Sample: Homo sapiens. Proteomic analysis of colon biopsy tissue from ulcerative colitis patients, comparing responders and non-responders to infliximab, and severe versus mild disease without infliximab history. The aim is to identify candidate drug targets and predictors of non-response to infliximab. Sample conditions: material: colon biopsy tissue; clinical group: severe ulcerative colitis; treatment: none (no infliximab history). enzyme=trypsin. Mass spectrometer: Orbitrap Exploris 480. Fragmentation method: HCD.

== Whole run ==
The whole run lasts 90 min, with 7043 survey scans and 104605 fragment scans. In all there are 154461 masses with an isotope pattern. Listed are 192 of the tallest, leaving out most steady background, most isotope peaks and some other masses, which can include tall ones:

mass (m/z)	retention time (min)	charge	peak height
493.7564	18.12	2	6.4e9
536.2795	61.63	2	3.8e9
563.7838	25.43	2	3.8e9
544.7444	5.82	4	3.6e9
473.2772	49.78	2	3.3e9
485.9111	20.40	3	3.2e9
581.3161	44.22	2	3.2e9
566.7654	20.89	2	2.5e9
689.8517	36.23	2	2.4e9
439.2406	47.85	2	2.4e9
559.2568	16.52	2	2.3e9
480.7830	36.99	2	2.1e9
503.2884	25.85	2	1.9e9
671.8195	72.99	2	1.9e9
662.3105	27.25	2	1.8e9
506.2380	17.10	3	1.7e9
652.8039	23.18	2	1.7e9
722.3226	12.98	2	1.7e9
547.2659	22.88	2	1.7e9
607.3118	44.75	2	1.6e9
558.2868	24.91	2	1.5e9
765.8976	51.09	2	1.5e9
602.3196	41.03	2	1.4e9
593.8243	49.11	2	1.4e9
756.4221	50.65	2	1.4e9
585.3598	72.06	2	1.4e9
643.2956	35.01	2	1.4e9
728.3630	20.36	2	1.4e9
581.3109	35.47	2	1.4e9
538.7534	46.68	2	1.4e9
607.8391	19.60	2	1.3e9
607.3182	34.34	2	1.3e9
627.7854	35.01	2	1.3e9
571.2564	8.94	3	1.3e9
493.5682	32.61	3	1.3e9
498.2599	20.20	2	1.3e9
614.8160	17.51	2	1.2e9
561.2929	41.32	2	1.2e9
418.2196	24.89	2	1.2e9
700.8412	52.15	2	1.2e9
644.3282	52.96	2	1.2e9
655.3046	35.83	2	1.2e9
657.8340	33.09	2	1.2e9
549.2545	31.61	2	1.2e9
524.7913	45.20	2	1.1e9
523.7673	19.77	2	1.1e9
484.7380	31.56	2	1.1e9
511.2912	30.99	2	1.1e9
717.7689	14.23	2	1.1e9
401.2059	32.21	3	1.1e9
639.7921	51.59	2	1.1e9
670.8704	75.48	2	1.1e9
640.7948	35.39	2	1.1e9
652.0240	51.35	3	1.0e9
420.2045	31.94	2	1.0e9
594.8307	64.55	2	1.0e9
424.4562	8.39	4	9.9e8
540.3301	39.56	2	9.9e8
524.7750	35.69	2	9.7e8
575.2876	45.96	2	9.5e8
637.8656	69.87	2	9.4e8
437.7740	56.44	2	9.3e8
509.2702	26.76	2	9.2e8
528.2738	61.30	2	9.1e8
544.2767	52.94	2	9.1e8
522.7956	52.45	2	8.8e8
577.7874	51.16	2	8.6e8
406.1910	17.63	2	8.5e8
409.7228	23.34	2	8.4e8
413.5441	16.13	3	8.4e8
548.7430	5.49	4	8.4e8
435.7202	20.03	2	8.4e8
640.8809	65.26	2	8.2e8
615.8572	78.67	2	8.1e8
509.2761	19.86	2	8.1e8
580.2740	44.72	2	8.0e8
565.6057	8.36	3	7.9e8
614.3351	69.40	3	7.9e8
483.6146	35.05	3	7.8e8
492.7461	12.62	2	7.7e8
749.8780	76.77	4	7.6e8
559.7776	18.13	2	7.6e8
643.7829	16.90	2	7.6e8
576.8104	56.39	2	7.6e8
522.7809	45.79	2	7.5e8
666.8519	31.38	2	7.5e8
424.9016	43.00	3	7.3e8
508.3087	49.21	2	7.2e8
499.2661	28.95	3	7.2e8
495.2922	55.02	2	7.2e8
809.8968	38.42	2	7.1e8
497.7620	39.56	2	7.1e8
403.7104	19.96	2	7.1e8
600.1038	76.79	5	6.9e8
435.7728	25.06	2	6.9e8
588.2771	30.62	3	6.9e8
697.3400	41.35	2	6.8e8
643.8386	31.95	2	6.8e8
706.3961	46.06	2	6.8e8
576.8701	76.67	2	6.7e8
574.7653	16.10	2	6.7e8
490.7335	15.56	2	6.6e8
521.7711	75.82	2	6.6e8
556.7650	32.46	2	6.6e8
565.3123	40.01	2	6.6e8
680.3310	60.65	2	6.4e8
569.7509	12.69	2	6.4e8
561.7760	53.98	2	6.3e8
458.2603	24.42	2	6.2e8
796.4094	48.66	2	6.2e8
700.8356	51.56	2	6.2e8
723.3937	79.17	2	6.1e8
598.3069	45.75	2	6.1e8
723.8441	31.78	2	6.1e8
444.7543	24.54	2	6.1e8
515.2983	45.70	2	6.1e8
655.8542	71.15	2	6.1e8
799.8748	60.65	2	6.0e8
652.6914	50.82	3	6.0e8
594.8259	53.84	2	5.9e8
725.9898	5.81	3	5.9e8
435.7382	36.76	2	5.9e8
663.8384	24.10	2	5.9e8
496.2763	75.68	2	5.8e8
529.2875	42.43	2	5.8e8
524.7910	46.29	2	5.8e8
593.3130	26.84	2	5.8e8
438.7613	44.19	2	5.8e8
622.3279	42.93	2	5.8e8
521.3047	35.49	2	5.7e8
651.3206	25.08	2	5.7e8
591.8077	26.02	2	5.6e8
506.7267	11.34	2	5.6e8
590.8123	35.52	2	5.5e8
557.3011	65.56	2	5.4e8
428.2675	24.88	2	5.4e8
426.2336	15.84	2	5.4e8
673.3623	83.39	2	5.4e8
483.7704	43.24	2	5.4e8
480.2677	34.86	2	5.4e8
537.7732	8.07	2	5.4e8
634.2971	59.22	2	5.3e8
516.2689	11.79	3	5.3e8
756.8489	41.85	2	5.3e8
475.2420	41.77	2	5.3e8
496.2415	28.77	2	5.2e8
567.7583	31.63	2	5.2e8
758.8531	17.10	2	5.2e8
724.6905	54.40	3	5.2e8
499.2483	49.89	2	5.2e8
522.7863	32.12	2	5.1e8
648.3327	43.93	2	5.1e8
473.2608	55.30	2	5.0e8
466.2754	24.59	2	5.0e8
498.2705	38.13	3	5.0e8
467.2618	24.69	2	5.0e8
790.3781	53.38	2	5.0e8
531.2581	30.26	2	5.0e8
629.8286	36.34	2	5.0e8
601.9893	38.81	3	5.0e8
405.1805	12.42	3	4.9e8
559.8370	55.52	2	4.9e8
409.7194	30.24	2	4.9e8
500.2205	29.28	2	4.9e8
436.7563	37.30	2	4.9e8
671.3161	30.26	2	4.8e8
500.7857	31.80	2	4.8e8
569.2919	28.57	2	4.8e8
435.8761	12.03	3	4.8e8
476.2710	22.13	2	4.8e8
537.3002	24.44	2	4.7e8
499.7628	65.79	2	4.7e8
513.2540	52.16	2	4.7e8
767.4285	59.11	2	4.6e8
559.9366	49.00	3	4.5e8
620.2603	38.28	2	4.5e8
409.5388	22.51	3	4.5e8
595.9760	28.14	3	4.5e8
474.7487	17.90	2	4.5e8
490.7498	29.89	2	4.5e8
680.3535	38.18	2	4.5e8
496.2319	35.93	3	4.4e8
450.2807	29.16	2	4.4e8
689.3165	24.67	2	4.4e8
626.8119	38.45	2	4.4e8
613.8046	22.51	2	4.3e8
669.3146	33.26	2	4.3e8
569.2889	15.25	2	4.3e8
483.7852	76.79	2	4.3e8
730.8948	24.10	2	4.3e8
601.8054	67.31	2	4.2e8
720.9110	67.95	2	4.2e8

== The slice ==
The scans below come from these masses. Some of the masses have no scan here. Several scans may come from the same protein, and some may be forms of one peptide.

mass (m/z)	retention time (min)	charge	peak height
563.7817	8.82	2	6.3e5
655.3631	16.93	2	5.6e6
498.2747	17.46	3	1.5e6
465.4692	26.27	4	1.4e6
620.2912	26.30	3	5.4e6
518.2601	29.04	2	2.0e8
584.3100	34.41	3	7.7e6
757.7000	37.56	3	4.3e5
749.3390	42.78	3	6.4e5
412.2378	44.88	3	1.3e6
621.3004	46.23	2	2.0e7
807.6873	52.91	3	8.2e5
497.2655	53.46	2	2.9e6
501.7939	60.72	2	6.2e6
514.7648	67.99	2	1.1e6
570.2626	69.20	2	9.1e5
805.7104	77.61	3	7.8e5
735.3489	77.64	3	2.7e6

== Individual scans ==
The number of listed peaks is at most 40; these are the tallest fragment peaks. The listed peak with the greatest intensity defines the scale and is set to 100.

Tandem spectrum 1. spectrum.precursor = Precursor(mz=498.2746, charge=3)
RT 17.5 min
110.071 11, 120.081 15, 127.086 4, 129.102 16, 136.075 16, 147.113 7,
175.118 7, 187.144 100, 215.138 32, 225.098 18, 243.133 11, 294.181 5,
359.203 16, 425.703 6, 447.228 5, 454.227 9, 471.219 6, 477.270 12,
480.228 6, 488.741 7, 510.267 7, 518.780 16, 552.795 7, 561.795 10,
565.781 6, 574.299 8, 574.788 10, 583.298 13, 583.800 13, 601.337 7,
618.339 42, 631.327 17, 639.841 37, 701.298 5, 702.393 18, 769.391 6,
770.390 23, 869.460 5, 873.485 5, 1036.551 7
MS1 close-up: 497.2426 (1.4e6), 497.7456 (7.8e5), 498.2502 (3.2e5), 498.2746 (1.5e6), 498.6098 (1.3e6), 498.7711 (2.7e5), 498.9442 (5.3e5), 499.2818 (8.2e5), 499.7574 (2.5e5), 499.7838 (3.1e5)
Putative IDs:
* TIIEYK(+43.01)TNKPSR, 90%
Fragment matches: 175.12 -> y1 +R, 359.20 -> y3 +PS, 601.34 -> y5 +NK, 702.39 -> y6 +T, 873.49 -> y7 +K(+43.01), 1036.55 -> y8 +Y, 518.78 -> y8^2, 583.30 -> y9^2 +E, 639.84 -> y10^2 +I, 215.14 -> b2 +TI, 510.27 -> y8-17^2, 574.30 -> y9-18^2, 574.79 -> y9-17^2, 631.33 -> y10-17^2, 187.14 -> a2, 243.13 -> int IE, 136.08 -> Y immonium, 583.80 -> y9^2 13C

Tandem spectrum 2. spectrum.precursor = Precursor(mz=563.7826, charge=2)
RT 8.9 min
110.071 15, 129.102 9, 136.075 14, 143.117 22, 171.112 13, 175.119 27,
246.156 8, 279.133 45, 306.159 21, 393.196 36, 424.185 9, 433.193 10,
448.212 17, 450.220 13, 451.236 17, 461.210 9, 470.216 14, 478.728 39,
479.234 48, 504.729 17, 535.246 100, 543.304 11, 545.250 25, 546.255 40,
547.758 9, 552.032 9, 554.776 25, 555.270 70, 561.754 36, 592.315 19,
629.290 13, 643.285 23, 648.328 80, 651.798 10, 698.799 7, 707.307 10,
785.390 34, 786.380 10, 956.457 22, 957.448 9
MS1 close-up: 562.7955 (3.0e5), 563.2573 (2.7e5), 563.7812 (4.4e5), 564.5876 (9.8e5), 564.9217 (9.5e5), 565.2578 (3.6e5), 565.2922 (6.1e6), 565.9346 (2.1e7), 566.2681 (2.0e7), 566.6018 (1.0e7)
Putative IDs:
* GLGNHLSGSER, 99%
Fragment matches: 175.12 -> y1 +R, 448.21 -> y4 +GSE, 535.25 -> y5 +S, 648.33 -> y6 +L, 785.39 -> y7 +H, 393.20 -> y7^2, 450.22 -> y8^2 +N, 956.46 -> y9 +G, 478.73 -> y9^2, 171.11 -> b2 +GL, 479.23 -> b5 +GNH, 592.32 -> b6 +L, 470.22 -> y9-17^2, 143.12 -> a2, 451.24 -> a5, 554.78 -> p-18^2, 555.27 -> p-17^2, 110.07 -> H immonium

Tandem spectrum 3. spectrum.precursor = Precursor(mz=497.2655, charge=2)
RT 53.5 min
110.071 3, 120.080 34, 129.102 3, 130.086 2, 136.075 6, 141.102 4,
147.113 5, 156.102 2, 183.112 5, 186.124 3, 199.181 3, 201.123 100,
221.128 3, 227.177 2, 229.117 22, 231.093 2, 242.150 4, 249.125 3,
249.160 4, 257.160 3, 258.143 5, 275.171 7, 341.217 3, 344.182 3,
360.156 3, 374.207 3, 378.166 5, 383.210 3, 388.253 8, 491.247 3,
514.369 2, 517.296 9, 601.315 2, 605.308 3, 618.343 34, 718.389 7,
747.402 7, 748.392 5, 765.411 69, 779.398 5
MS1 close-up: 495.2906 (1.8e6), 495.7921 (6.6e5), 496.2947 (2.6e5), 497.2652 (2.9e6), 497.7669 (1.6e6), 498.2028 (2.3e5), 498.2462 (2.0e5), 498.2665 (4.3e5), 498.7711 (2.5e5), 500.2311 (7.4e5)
Putative IDs:
* DLFTELQK, 99%
Fragment matches: 147.11 -> y1 +K, 275.17 -> y2 +Q, 388.25 -> y3 +L, 517.30 -> y4 +E, 618.34 -> y5 +T, 765.41 -> y6 +F, 383.21 -> y6^2, 229.12 -> b2 +DL, 129.10 -> y1-18, 130.09 -> y1-17, 257.16 -> y2-18, 258.14 -> y2-17, 601.32 -> y5-17, 747.40 -> y6-18, 748.39 -> y6-17, 374.21 -> y6-18^2, 201.12 -> a2, 221.13 -> int FT-28, 242.15 -> int LQ, 249.13 -> int FT, 344.18 -> int TEL, 360.16 -> int FTE-18, 378.17 -> int FTE, 491.25 -> int LFTE, 120.08 -> F immonium

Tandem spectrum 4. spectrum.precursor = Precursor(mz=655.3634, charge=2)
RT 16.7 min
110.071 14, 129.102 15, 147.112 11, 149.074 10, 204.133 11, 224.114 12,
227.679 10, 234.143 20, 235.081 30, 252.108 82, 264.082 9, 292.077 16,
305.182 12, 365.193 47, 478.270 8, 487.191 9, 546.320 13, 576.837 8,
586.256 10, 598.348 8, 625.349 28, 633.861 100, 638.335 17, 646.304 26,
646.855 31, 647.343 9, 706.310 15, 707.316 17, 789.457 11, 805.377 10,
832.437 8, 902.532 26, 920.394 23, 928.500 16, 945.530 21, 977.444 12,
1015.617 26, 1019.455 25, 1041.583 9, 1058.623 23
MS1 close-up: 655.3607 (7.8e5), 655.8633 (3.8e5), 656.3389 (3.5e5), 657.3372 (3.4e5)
Putative IDs:
* NHIIK(+43.01)DQLASK, 85%
Fragment matches: 147.11 -> y1 +K, 234.14 -> y2 +S, 305.18 -> y3 +A, 546.32 -> y5 +QL, 832.44 -> y7 +K(+43.01)D, 945.53 -> y8 +I, 1058.62 -> y9 +I, 598.35 -> y10^2 +H, 252.11 -> b2 +NH, 365.19 -> b3 +I, 478.27 -> b4 +I, 129.10 -> y1-18, 928.50 -> y8-17, 1041.58 -> y9-17, 235.08 -> b2-17, 224.11 -> a2, 646.86 -> p-17^2, 110.07 -> H immonium

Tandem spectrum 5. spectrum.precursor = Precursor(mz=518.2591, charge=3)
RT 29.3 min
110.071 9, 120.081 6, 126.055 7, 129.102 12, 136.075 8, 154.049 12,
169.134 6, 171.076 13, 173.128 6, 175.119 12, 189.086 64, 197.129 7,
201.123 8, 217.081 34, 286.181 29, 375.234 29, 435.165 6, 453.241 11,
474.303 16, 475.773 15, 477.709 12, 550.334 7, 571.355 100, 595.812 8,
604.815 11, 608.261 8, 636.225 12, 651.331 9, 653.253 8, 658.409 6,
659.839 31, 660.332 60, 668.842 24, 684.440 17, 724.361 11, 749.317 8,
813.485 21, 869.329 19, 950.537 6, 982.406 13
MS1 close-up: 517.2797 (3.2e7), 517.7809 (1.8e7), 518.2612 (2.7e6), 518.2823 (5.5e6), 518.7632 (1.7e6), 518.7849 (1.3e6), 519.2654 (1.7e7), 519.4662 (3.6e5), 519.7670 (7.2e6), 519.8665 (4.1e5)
Putative IDs:
* SEQEEHELPVLSR, 99%
Fragment matches: 175.12 -> y1 +R, 375.23 -> y3 +LS, 474.30 -> y4 +V, 571.36 -> y5 +P, 286.18 -> y5^2, 684.44 -> y6 +L, 813.49 -> y7 +E, 950.54 -> y8 +H, 475.77 -> y8^2, 604.82 -> y10^2 +EE, 668.84 -> y11^2 +Q, 217.08 -> b2 +SE, 869.33 -> b7, 435.17 -> b7^2, 982.41 -> b8 +L, 595.81 -> y10-18^2, 659.84 -> y11-18^2, 660.33 -> y11-17^2, 724.36 -> y12-18^2, 189.09 -> a2, 169.13 -> int PV-28, 173.13 -> int LS-28, 197.13 -> int PV, 201.12 -> int LS, 110.07 -> H immonium

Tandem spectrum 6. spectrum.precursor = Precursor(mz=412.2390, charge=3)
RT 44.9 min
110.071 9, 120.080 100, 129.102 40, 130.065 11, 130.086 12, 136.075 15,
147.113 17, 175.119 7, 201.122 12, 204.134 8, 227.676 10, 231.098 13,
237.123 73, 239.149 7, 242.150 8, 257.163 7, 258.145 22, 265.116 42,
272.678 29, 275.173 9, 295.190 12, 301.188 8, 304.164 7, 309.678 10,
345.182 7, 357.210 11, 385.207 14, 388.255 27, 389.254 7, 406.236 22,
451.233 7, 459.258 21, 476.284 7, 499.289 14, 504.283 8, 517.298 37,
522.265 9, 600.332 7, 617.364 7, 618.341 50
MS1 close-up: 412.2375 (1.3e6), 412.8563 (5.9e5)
Relative to scan 3, the neutral mass is about 241.18 Da heavier. Shared peaks include scan 3's y1, y2, y3, y4 and y5.
Putative IDs:
* LKDLFTELQK, 98%
Fragment matches: 147.11 -> y1 +K, 275.17 -> y2 +Q, 388.26 -> y3 +L, 517.30 -> y4 +E, 618.34 -> y5 +T, 309.68 -> y5^2, 357.21 -> b3 +LKD, 617.36 -> b5 +LF, 129.10 -> y1-18, 130.09 -> y1-17, 257.16 -> y2-18, 258.15 -> y2-17, 499.29 -> y4-18, 600.33 -> b5-17, 406.24 -> p-18^3, 231.10 -> int TE, 242.15 -> int LQ, 504.28 -> int KDLF, 120.08 -> F immonium

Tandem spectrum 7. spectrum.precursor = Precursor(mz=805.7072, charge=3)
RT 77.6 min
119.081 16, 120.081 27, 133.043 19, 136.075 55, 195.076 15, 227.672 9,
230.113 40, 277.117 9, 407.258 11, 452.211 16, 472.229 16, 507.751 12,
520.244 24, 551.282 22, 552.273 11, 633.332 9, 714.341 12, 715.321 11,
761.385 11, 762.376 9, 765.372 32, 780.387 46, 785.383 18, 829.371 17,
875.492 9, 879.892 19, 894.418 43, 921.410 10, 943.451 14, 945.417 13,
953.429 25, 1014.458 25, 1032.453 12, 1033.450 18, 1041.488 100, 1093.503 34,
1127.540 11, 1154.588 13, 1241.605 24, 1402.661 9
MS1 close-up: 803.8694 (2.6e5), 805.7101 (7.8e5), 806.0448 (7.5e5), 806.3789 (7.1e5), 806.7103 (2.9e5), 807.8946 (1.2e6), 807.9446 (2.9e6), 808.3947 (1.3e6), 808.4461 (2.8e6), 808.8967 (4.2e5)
Putative IDs:
* TQPPQEVYAC(+57.02)SIFENEDFLK, 99%
Fragment matches: 407.26 -> y3 +FLK, 765.37 -> y6 +NED, 894.42 -> y7 +E, 1041.49 -> y8 +F, 1154.59 -> y9 +I, 1241.61 -> y10 +S, 1093.50 -> y18^2, 230.11 -> b2 +TQ, 552.27 -> b5 +PPQ, 780.39 -> b7 +EV, 943.45 -> b8 +Y, 633.33 -> y5-18, 762.38 -> b7-18, 277.12 -> int FE, 452.21 -> int PPQE, 551.28 -> int PPQEV, 714.34 -> int PPQEVY, 120.08 -> F immonium, 133.04 -> C(cam) immonium, 136.08 -> Y immonium

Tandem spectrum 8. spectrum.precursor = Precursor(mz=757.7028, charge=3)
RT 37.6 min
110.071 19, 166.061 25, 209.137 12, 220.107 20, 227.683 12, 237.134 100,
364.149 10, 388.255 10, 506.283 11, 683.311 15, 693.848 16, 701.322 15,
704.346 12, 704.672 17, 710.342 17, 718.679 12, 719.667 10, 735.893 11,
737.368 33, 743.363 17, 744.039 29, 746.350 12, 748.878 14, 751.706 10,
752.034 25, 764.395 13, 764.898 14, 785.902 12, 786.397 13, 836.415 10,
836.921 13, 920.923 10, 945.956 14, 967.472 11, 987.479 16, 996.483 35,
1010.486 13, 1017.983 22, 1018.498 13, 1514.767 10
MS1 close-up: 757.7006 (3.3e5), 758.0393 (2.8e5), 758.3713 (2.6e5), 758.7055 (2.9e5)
Putative IDs:
* VHTDFTPSPYDHDSLKLQK(+43.01), 20%
* VHTDFTPSPYDHDSLK(+43.01)LQK, 15%
Too few site-determining ions to place the modification firmly.
Fragment matches under the best match: 506.28 -> y8^2, 693.85 -> y11^2 +PYD, 737.37 -> y12^2 +S, 785.90 -> y13^2 +P, 836.42 -> y14^2 +T, 967.47 -> y16^2 +DF, 1017.98 -> y17^2 +T, 237.13 -> b2 +VH, 701.32 -> b6, 920.92 -> b16^2, 683.31 -> b6-18, 209.14 -> a2, 751.71 -> p-18^3, 752.03 -> p-17^3, 364.15 -> int TDF, 110.07 -> H immonium, 786.40 -> y13^2 13C, 836.92 -> y14^2 13C

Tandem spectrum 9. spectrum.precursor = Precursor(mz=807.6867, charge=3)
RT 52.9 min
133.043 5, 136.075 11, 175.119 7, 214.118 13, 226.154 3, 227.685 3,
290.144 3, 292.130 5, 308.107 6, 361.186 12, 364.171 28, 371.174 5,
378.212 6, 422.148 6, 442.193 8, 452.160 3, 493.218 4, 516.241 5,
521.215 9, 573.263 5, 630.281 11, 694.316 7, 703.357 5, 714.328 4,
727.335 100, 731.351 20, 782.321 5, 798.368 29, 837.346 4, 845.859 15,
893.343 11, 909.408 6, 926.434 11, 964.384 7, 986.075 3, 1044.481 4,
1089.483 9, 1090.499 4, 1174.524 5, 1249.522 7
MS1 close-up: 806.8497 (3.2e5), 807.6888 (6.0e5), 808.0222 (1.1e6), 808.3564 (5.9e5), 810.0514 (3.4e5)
Putative IDs:
* VNFC(+57.02)PLPSEQC(+57.02)YQAPGGPEDR, 99%
Fragment matches: 175.12 -> y1 +R, 290.14 -> y2 +D, 516.24 -> y4 +PE, 573.26 -> y5 +G, 630.28 -> y6 +G, 727.34 -> y7 +P, 364.17 -> y7^2, 798.37 -> y8 +A, 926.43 -> y9 +Q, 1089.48 -> y10 +Y, 1249.52 -> y11 +C(+57.02), 845.86 -> y15^2, 214.12 -> b2 +VN, 361.19 -> b3 +F, 521.22 -> b4 +C(+57.02), 731.35 -> b6 +PL, 1044.48 -> b9 +PSE, 909.41 -> y9-17, 837.35 -> y15-17^2, 714.33 -> b6-17, 493.22 -> a4, 703.36 -> a6, 292.13 -> int YQ, 308.11 -> int FC(+57.02), 371.17 -> int C(+57.02)PL, 422.15 -> int NFC(+57.02), 442.19 -> int PSEQ, 452.16 -> int QC(+57.02)Y, 133.04 -> C(cam) immonium, 136.08 -> Y immonium

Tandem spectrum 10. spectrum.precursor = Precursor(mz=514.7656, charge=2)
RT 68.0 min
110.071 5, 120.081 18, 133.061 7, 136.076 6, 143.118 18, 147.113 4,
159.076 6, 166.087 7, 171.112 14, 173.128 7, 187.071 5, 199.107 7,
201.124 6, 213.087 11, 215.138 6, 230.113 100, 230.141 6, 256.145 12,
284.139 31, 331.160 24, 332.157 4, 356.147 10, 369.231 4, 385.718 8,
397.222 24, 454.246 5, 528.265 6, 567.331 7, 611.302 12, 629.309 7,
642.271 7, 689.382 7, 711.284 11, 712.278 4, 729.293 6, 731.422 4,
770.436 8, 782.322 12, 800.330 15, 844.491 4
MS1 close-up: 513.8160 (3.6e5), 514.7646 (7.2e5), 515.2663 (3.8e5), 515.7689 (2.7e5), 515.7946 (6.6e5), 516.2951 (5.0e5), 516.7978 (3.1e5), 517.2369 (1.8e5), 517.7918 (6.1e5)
Putative IDs:
* VAPWIMTPN, 99%
Fragment matches: 133.06 -> y1 +N, 230.11 -> y2 +P, 331.16 -> y3 +T, 171.11 -> b2 +VA, 454.25 -> b4 +PW, 567.33 -> b5 +I, 213.09 -> y2-17, 143.12 -> a2, 397.22 -> int PWI, 528.27 -> int PWIM, 629.31 -> int PWIMT

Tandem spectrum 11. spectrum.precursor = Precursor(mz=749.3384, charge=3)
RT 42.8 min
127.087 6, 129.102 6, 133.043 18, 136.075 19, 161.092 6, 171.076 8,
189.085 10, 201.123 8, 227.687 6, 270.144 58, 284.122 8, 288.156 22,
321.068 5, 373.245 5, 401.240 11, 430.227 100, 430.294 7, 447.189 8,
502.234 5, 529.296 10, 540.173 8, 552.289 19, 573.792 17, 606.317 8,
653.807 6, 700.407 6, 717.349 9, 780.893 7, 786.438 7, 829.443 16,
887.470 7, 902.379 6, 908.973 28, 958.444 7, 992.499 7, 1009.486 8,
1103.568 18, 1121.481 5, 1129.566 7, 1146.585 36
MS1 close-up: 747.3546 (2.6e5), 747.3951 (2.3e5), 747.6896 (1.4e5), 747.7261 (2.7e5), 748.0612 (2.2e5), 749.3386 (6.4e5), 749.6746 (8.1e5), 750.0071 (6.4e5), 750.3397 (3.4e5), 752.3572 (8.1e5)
Putative IDs:
* STVISYEC(+57.02)C(+57.02)PGYEK(+43.01)VPGEK, 90%
Fragment matches: 430.23 -> y4, 529.30 -> y5 +V, 700.41 -> y6 +K(+43.01), 829.44 -> y7 +E, 992.50 -> y8 +Y, 1146.59 -> y10 +PG, 573.79 -> y10^2, 653.81 -> y11^2 +C(+57.02), 189.09 -> b2 +ST, 288.16 -> b3 +V, 401.24 -> b4 +I, 129.10 -> y1-18, 1129.57 -> y10-17, 171.08 -> b2-18, 270.14 -> b3-18, 161.09 -> a2, 373.25 -> a4, 201.12 -> int TV, 284.12 -> int PGE, 321.07 -> int C(+57.02)C(+57.02), 447.19 -> int PGYE, 540.17 -> int SYEC(+57.02), 133.04 -> C(cam) immonium, 136.08 -> Y immonium

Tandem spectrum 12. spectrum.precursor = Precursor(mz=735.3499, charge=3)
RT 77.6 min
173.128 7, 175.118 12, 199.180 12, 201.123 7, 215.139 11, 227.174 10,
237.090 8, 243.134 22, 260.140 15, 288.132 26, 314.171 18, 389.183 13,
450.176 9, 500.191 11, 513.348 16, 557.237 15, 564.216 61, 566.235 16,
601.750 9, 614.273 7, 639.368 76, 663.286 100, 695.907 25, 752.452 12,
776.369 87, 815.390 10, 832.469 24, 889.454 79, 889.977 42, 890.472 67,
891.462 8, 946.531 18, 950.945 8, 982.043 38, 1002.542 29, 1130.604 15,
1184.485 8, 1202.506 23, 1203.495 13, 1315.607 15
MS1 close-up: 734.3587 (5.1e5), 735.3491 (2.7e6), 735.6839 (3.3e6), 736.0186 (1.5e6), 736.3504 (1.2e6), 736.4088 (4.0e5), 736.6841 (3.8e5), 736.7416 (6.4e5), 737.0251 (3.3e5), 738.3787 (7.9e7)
Putative IDs:
* TWTWGPC(+57.02)GQGAILLVNC(+57.02)DR, 99%
Fragment matches: 175.12 -> y1 +R, 450.18 -> y3 +C(+57.02)D, 564.22 -> y4 +N, 663.29 -> y5 +V, 776.37 -> y6 +L, 889.45 -> y7 +L, 1002.54 -> y8 +I, 1130.60 -> y10 +GA, 815.39 -> y15^2, 288.13 -> b2 +TW, 389.18 -> b3 +T, 1202.51 -> b11, 1315.61 -> b12 +I, 614.27 -> b5-18, 1184.49 -> b11-18, 260.14 -> a2, 199.18 -> int IL-28, 227.17 -> int IL, 500.19 -> int PC(+57.02)GQG

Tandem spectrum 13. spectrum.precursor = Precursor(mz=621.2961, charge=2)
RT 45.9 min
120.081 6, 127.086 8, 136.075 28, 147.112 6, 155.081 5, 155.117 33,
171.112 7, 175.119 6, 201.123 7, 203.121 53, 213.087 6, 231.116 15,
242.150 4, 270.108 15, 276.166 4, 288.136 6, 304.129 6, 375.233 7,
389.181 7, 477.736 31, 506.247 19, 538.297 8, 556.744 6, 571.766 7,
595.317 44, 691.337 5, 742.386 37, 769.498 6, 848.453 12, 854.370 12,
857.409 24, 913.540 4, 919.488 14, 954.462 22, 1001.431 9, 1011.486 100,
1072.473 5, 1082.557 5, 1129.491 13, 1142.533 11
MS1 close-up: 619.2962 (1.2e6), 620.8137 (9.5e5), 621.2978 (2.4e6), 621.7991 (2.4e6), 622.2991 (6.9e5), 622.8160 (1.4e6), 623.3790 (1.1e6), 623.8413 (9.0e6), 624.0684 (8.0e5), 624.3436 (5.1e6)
Putative IDs:
* VMGPDFGYVTR, 90%
Fragment matches: 175.12 -> y1 +R, 276.17 -> y2 +T, 375.23 -> y3 +V, 538.30 -> y4 +Y, 595.32 -> y5 +G, 742.39 -> y6 +F, 857.41 -> y7 +D, 954.46 -> y8 +P, 477.74 -> y8^2, 1011.49 -> y9 +G, 506.25 -> y9^2, 1142.53 -> y10 +M, 571.77 -> y10^2, 231.12 -> b2 +VM, 288.14 -> b3 +G, 203.12 -> a2, 127.09 -> int GP-28, 155.08 -> int GP, 201.12 -> int VT, 213.09 -> int PD, 270.11 -> int GPD, 120.08 -> F immonium, 136.08 -> Y immonium

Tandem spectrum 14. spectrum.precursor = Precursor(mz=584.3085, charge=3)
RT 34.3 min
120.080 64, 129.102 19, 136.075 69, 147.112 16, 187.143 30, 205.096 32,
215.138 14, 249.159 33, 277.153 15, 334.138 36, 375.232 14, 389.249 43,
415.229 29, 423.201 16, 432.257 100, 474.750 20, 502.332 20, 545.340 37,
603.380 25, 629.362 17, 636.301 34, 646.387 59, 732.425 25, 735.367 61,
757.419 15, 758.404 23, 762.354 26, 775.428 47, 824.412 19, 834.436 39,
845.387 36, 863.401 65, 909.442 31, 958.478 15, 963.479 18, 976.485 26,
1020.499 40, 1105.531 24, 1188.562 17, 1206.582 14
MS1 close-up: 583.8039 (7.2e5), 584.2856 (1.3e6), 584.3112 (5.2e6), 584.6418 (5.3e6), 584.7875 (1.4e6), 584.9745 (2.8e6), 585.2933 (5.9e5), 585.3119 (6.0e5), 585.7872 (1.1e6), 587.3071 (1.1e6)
Putative IDs:
* YLYHGQTLETLGGK(+43.01)K, 90%
Fragment matches: 147.11 -> y1 +K, 375.23 -> y3 +GK(+43.01), 432.26 -> y4 +G, 545.34 -> y5 +L, 646.39 -> y6 +T, 775.43 -> y7 +E, 277.15 -> b2 +YL, 762.35 -> b6, 863.40 -> b7 +T, 976.49 -> b8 +L, 1105.53 -> b9 +E, 1206.58 -> b10 +T, 129.10 -> y1-18, 415.23 -> y4-17, 629.36 -> y6-17, 757.42 -> y7-18, 758.40 -> y7-17, 845.39 -> b7-18, 423.20 -> b7-18^2, 958.48 -> b8-18, 1188.56 -> b10-18, 249.16 -> a2, 187.14 -> int TL-28, 215.14 -> int TL, 136.08 -> Y immonium

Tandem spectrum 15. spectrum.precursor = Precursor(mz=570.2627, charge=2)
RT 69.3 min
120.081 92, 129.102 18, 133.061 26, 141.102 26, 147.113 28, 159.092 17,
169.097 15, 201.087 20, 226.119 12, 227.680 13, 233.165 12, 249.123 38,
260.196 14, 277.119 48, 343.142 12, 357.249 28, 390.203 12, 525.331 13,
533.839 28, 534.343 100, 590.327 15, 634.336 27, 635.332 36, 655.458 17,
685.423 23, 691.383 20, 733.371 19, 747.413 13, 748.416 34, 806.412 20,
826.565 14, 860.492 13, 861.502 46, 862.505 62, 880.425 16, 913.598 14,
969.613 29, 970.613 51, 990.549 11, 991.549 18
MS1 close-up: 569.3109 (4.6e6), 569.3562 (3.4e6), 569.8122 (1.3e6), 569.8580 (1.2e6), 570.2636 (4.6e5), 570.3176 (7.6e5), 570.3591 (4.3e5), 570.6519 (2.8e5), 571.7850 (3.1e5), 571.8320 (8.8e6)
Putative IDs: none found

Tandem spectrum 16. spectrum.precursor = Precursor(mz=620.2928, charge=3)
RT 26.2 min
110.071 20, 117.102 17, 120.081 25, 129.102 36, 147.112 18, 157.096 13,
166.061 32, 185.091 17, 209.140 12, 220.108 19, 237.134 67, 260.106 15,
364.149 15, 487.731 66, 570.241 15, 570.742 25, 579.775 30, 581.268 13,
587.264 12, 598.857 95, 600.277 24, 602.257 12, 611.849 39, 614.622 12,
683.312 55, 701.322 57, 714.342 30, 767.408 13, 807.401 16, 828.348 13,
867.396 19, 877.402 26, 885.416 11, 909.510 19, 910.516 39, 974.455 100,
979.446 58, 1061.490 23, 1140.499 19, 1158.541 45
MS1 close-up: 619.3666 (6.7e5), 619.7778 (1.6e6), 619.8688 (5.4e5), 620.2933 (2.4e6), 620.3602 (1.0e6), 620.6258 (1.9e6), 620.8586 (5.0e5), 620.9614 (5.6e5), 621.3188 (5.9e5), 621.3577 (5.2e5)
Putative IDs:
* VHTDFTPSPYDHDSLK, 99%
Fragment matches: 147.11 -> y1 +K, 714.34 -> y6, 877.40 -> y7 +Y, 974.46 -> y8 +P, 487.73 -> y8^2, 1061.49 -> y9 +S, 1158.54 -> y10 +P, 579.78 -> y10^2, 587.26 -> y15^3, 237.13 -> b2 +VH, 600.28 -> b5 +TDF, 701.32 -> b6 +T, 885.42 -> b8 +PS, 129.10 -> y1-18, 683.31 -> b6-18, 867.40 -> b8-18, 209.14 -> a2, 614.62 -> p-17^3, 157.10 -> int PS-28, 185.09 -> int PS, 364.15 -> int TDF, 110.07 -> H immonium, 120.08 -> F immonium

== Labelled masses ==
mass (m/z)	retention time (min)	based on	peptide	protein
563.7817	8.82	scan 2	GLGNHLSGSER	TGFBI
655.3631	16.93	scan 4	NHIIK(+43.01)DQLASK	TGFBI
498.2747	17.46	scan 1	TIIEYK(+43.01)TNKPSR	COL1A2
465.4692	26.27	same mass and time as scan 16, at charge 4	VHTDFTPSPYDHDSLK	SASH3
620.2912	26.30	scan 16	VHTDFTPSPYDHDSLK	SASH3
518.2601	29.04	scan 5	SEQEEHELPVLSR	SASH3
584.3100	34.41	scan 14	YLYHGQTLETLGGK(+43.01)K	TGFBI
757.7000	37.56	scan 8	VHTDFTPSPYDHDSLKLQK(+43.01) (only a guess)	SASH3, if the peptide is right
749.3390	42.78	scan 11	STVISYEC(+57.02)C(+57.02)PGYEK(+43.01)VPGEK	TGFBI
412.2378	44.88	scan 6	LKDLFTELQK	ITGAL
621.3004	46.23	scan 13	VMGPDFGYVTR	PADI4
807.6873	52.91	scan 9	VNFC(+57.02)PLPSEQC(+57.02)YQAPGGPEDR	TRIP6
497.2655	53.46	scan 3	DLFTELQK	ITGAL
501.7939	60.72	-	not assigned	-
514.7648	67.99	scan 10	VAPWIMTPN	PADI4
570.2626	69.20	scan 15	not assigned	-
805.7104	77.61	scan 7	TQPPQEVYAC(+57.02)SIFENEDFLK	PADI4
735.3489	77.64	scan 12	TWTWGPC(+57.02)GQGAILLVNC(+57.02)DR	PADI4

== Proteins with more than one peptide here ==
- Scans 2, 4, 11 and 14: 4 peptides of Transforming growth factor-beta-induced protein ig-h3 (TGFBI, Q15582). These scans cover residues 77-95, 399-409 and 437-462 of its 683 residues.
- Scans 3 and 6: 2 peptides of Integrin alpha-L (ITGAL, P20701). These scans cover residues 320-329 of its 1170 residues.
- Scans 5 and 16: 2 peptides of SAM and SH3 domain-containing protein 3 (SASH3, O75995). These scans cover residues 131-143 and 180-195 of its 380 residues. Scan 8 may belong here too.
- Scans 7, 10, 12 and 13: 4 peptides of Protein-arginine deiminase type-4 (PADI4, Q9UM07). These scans cover residues 138-156, 293-321 and 384-394 of its 663 residues.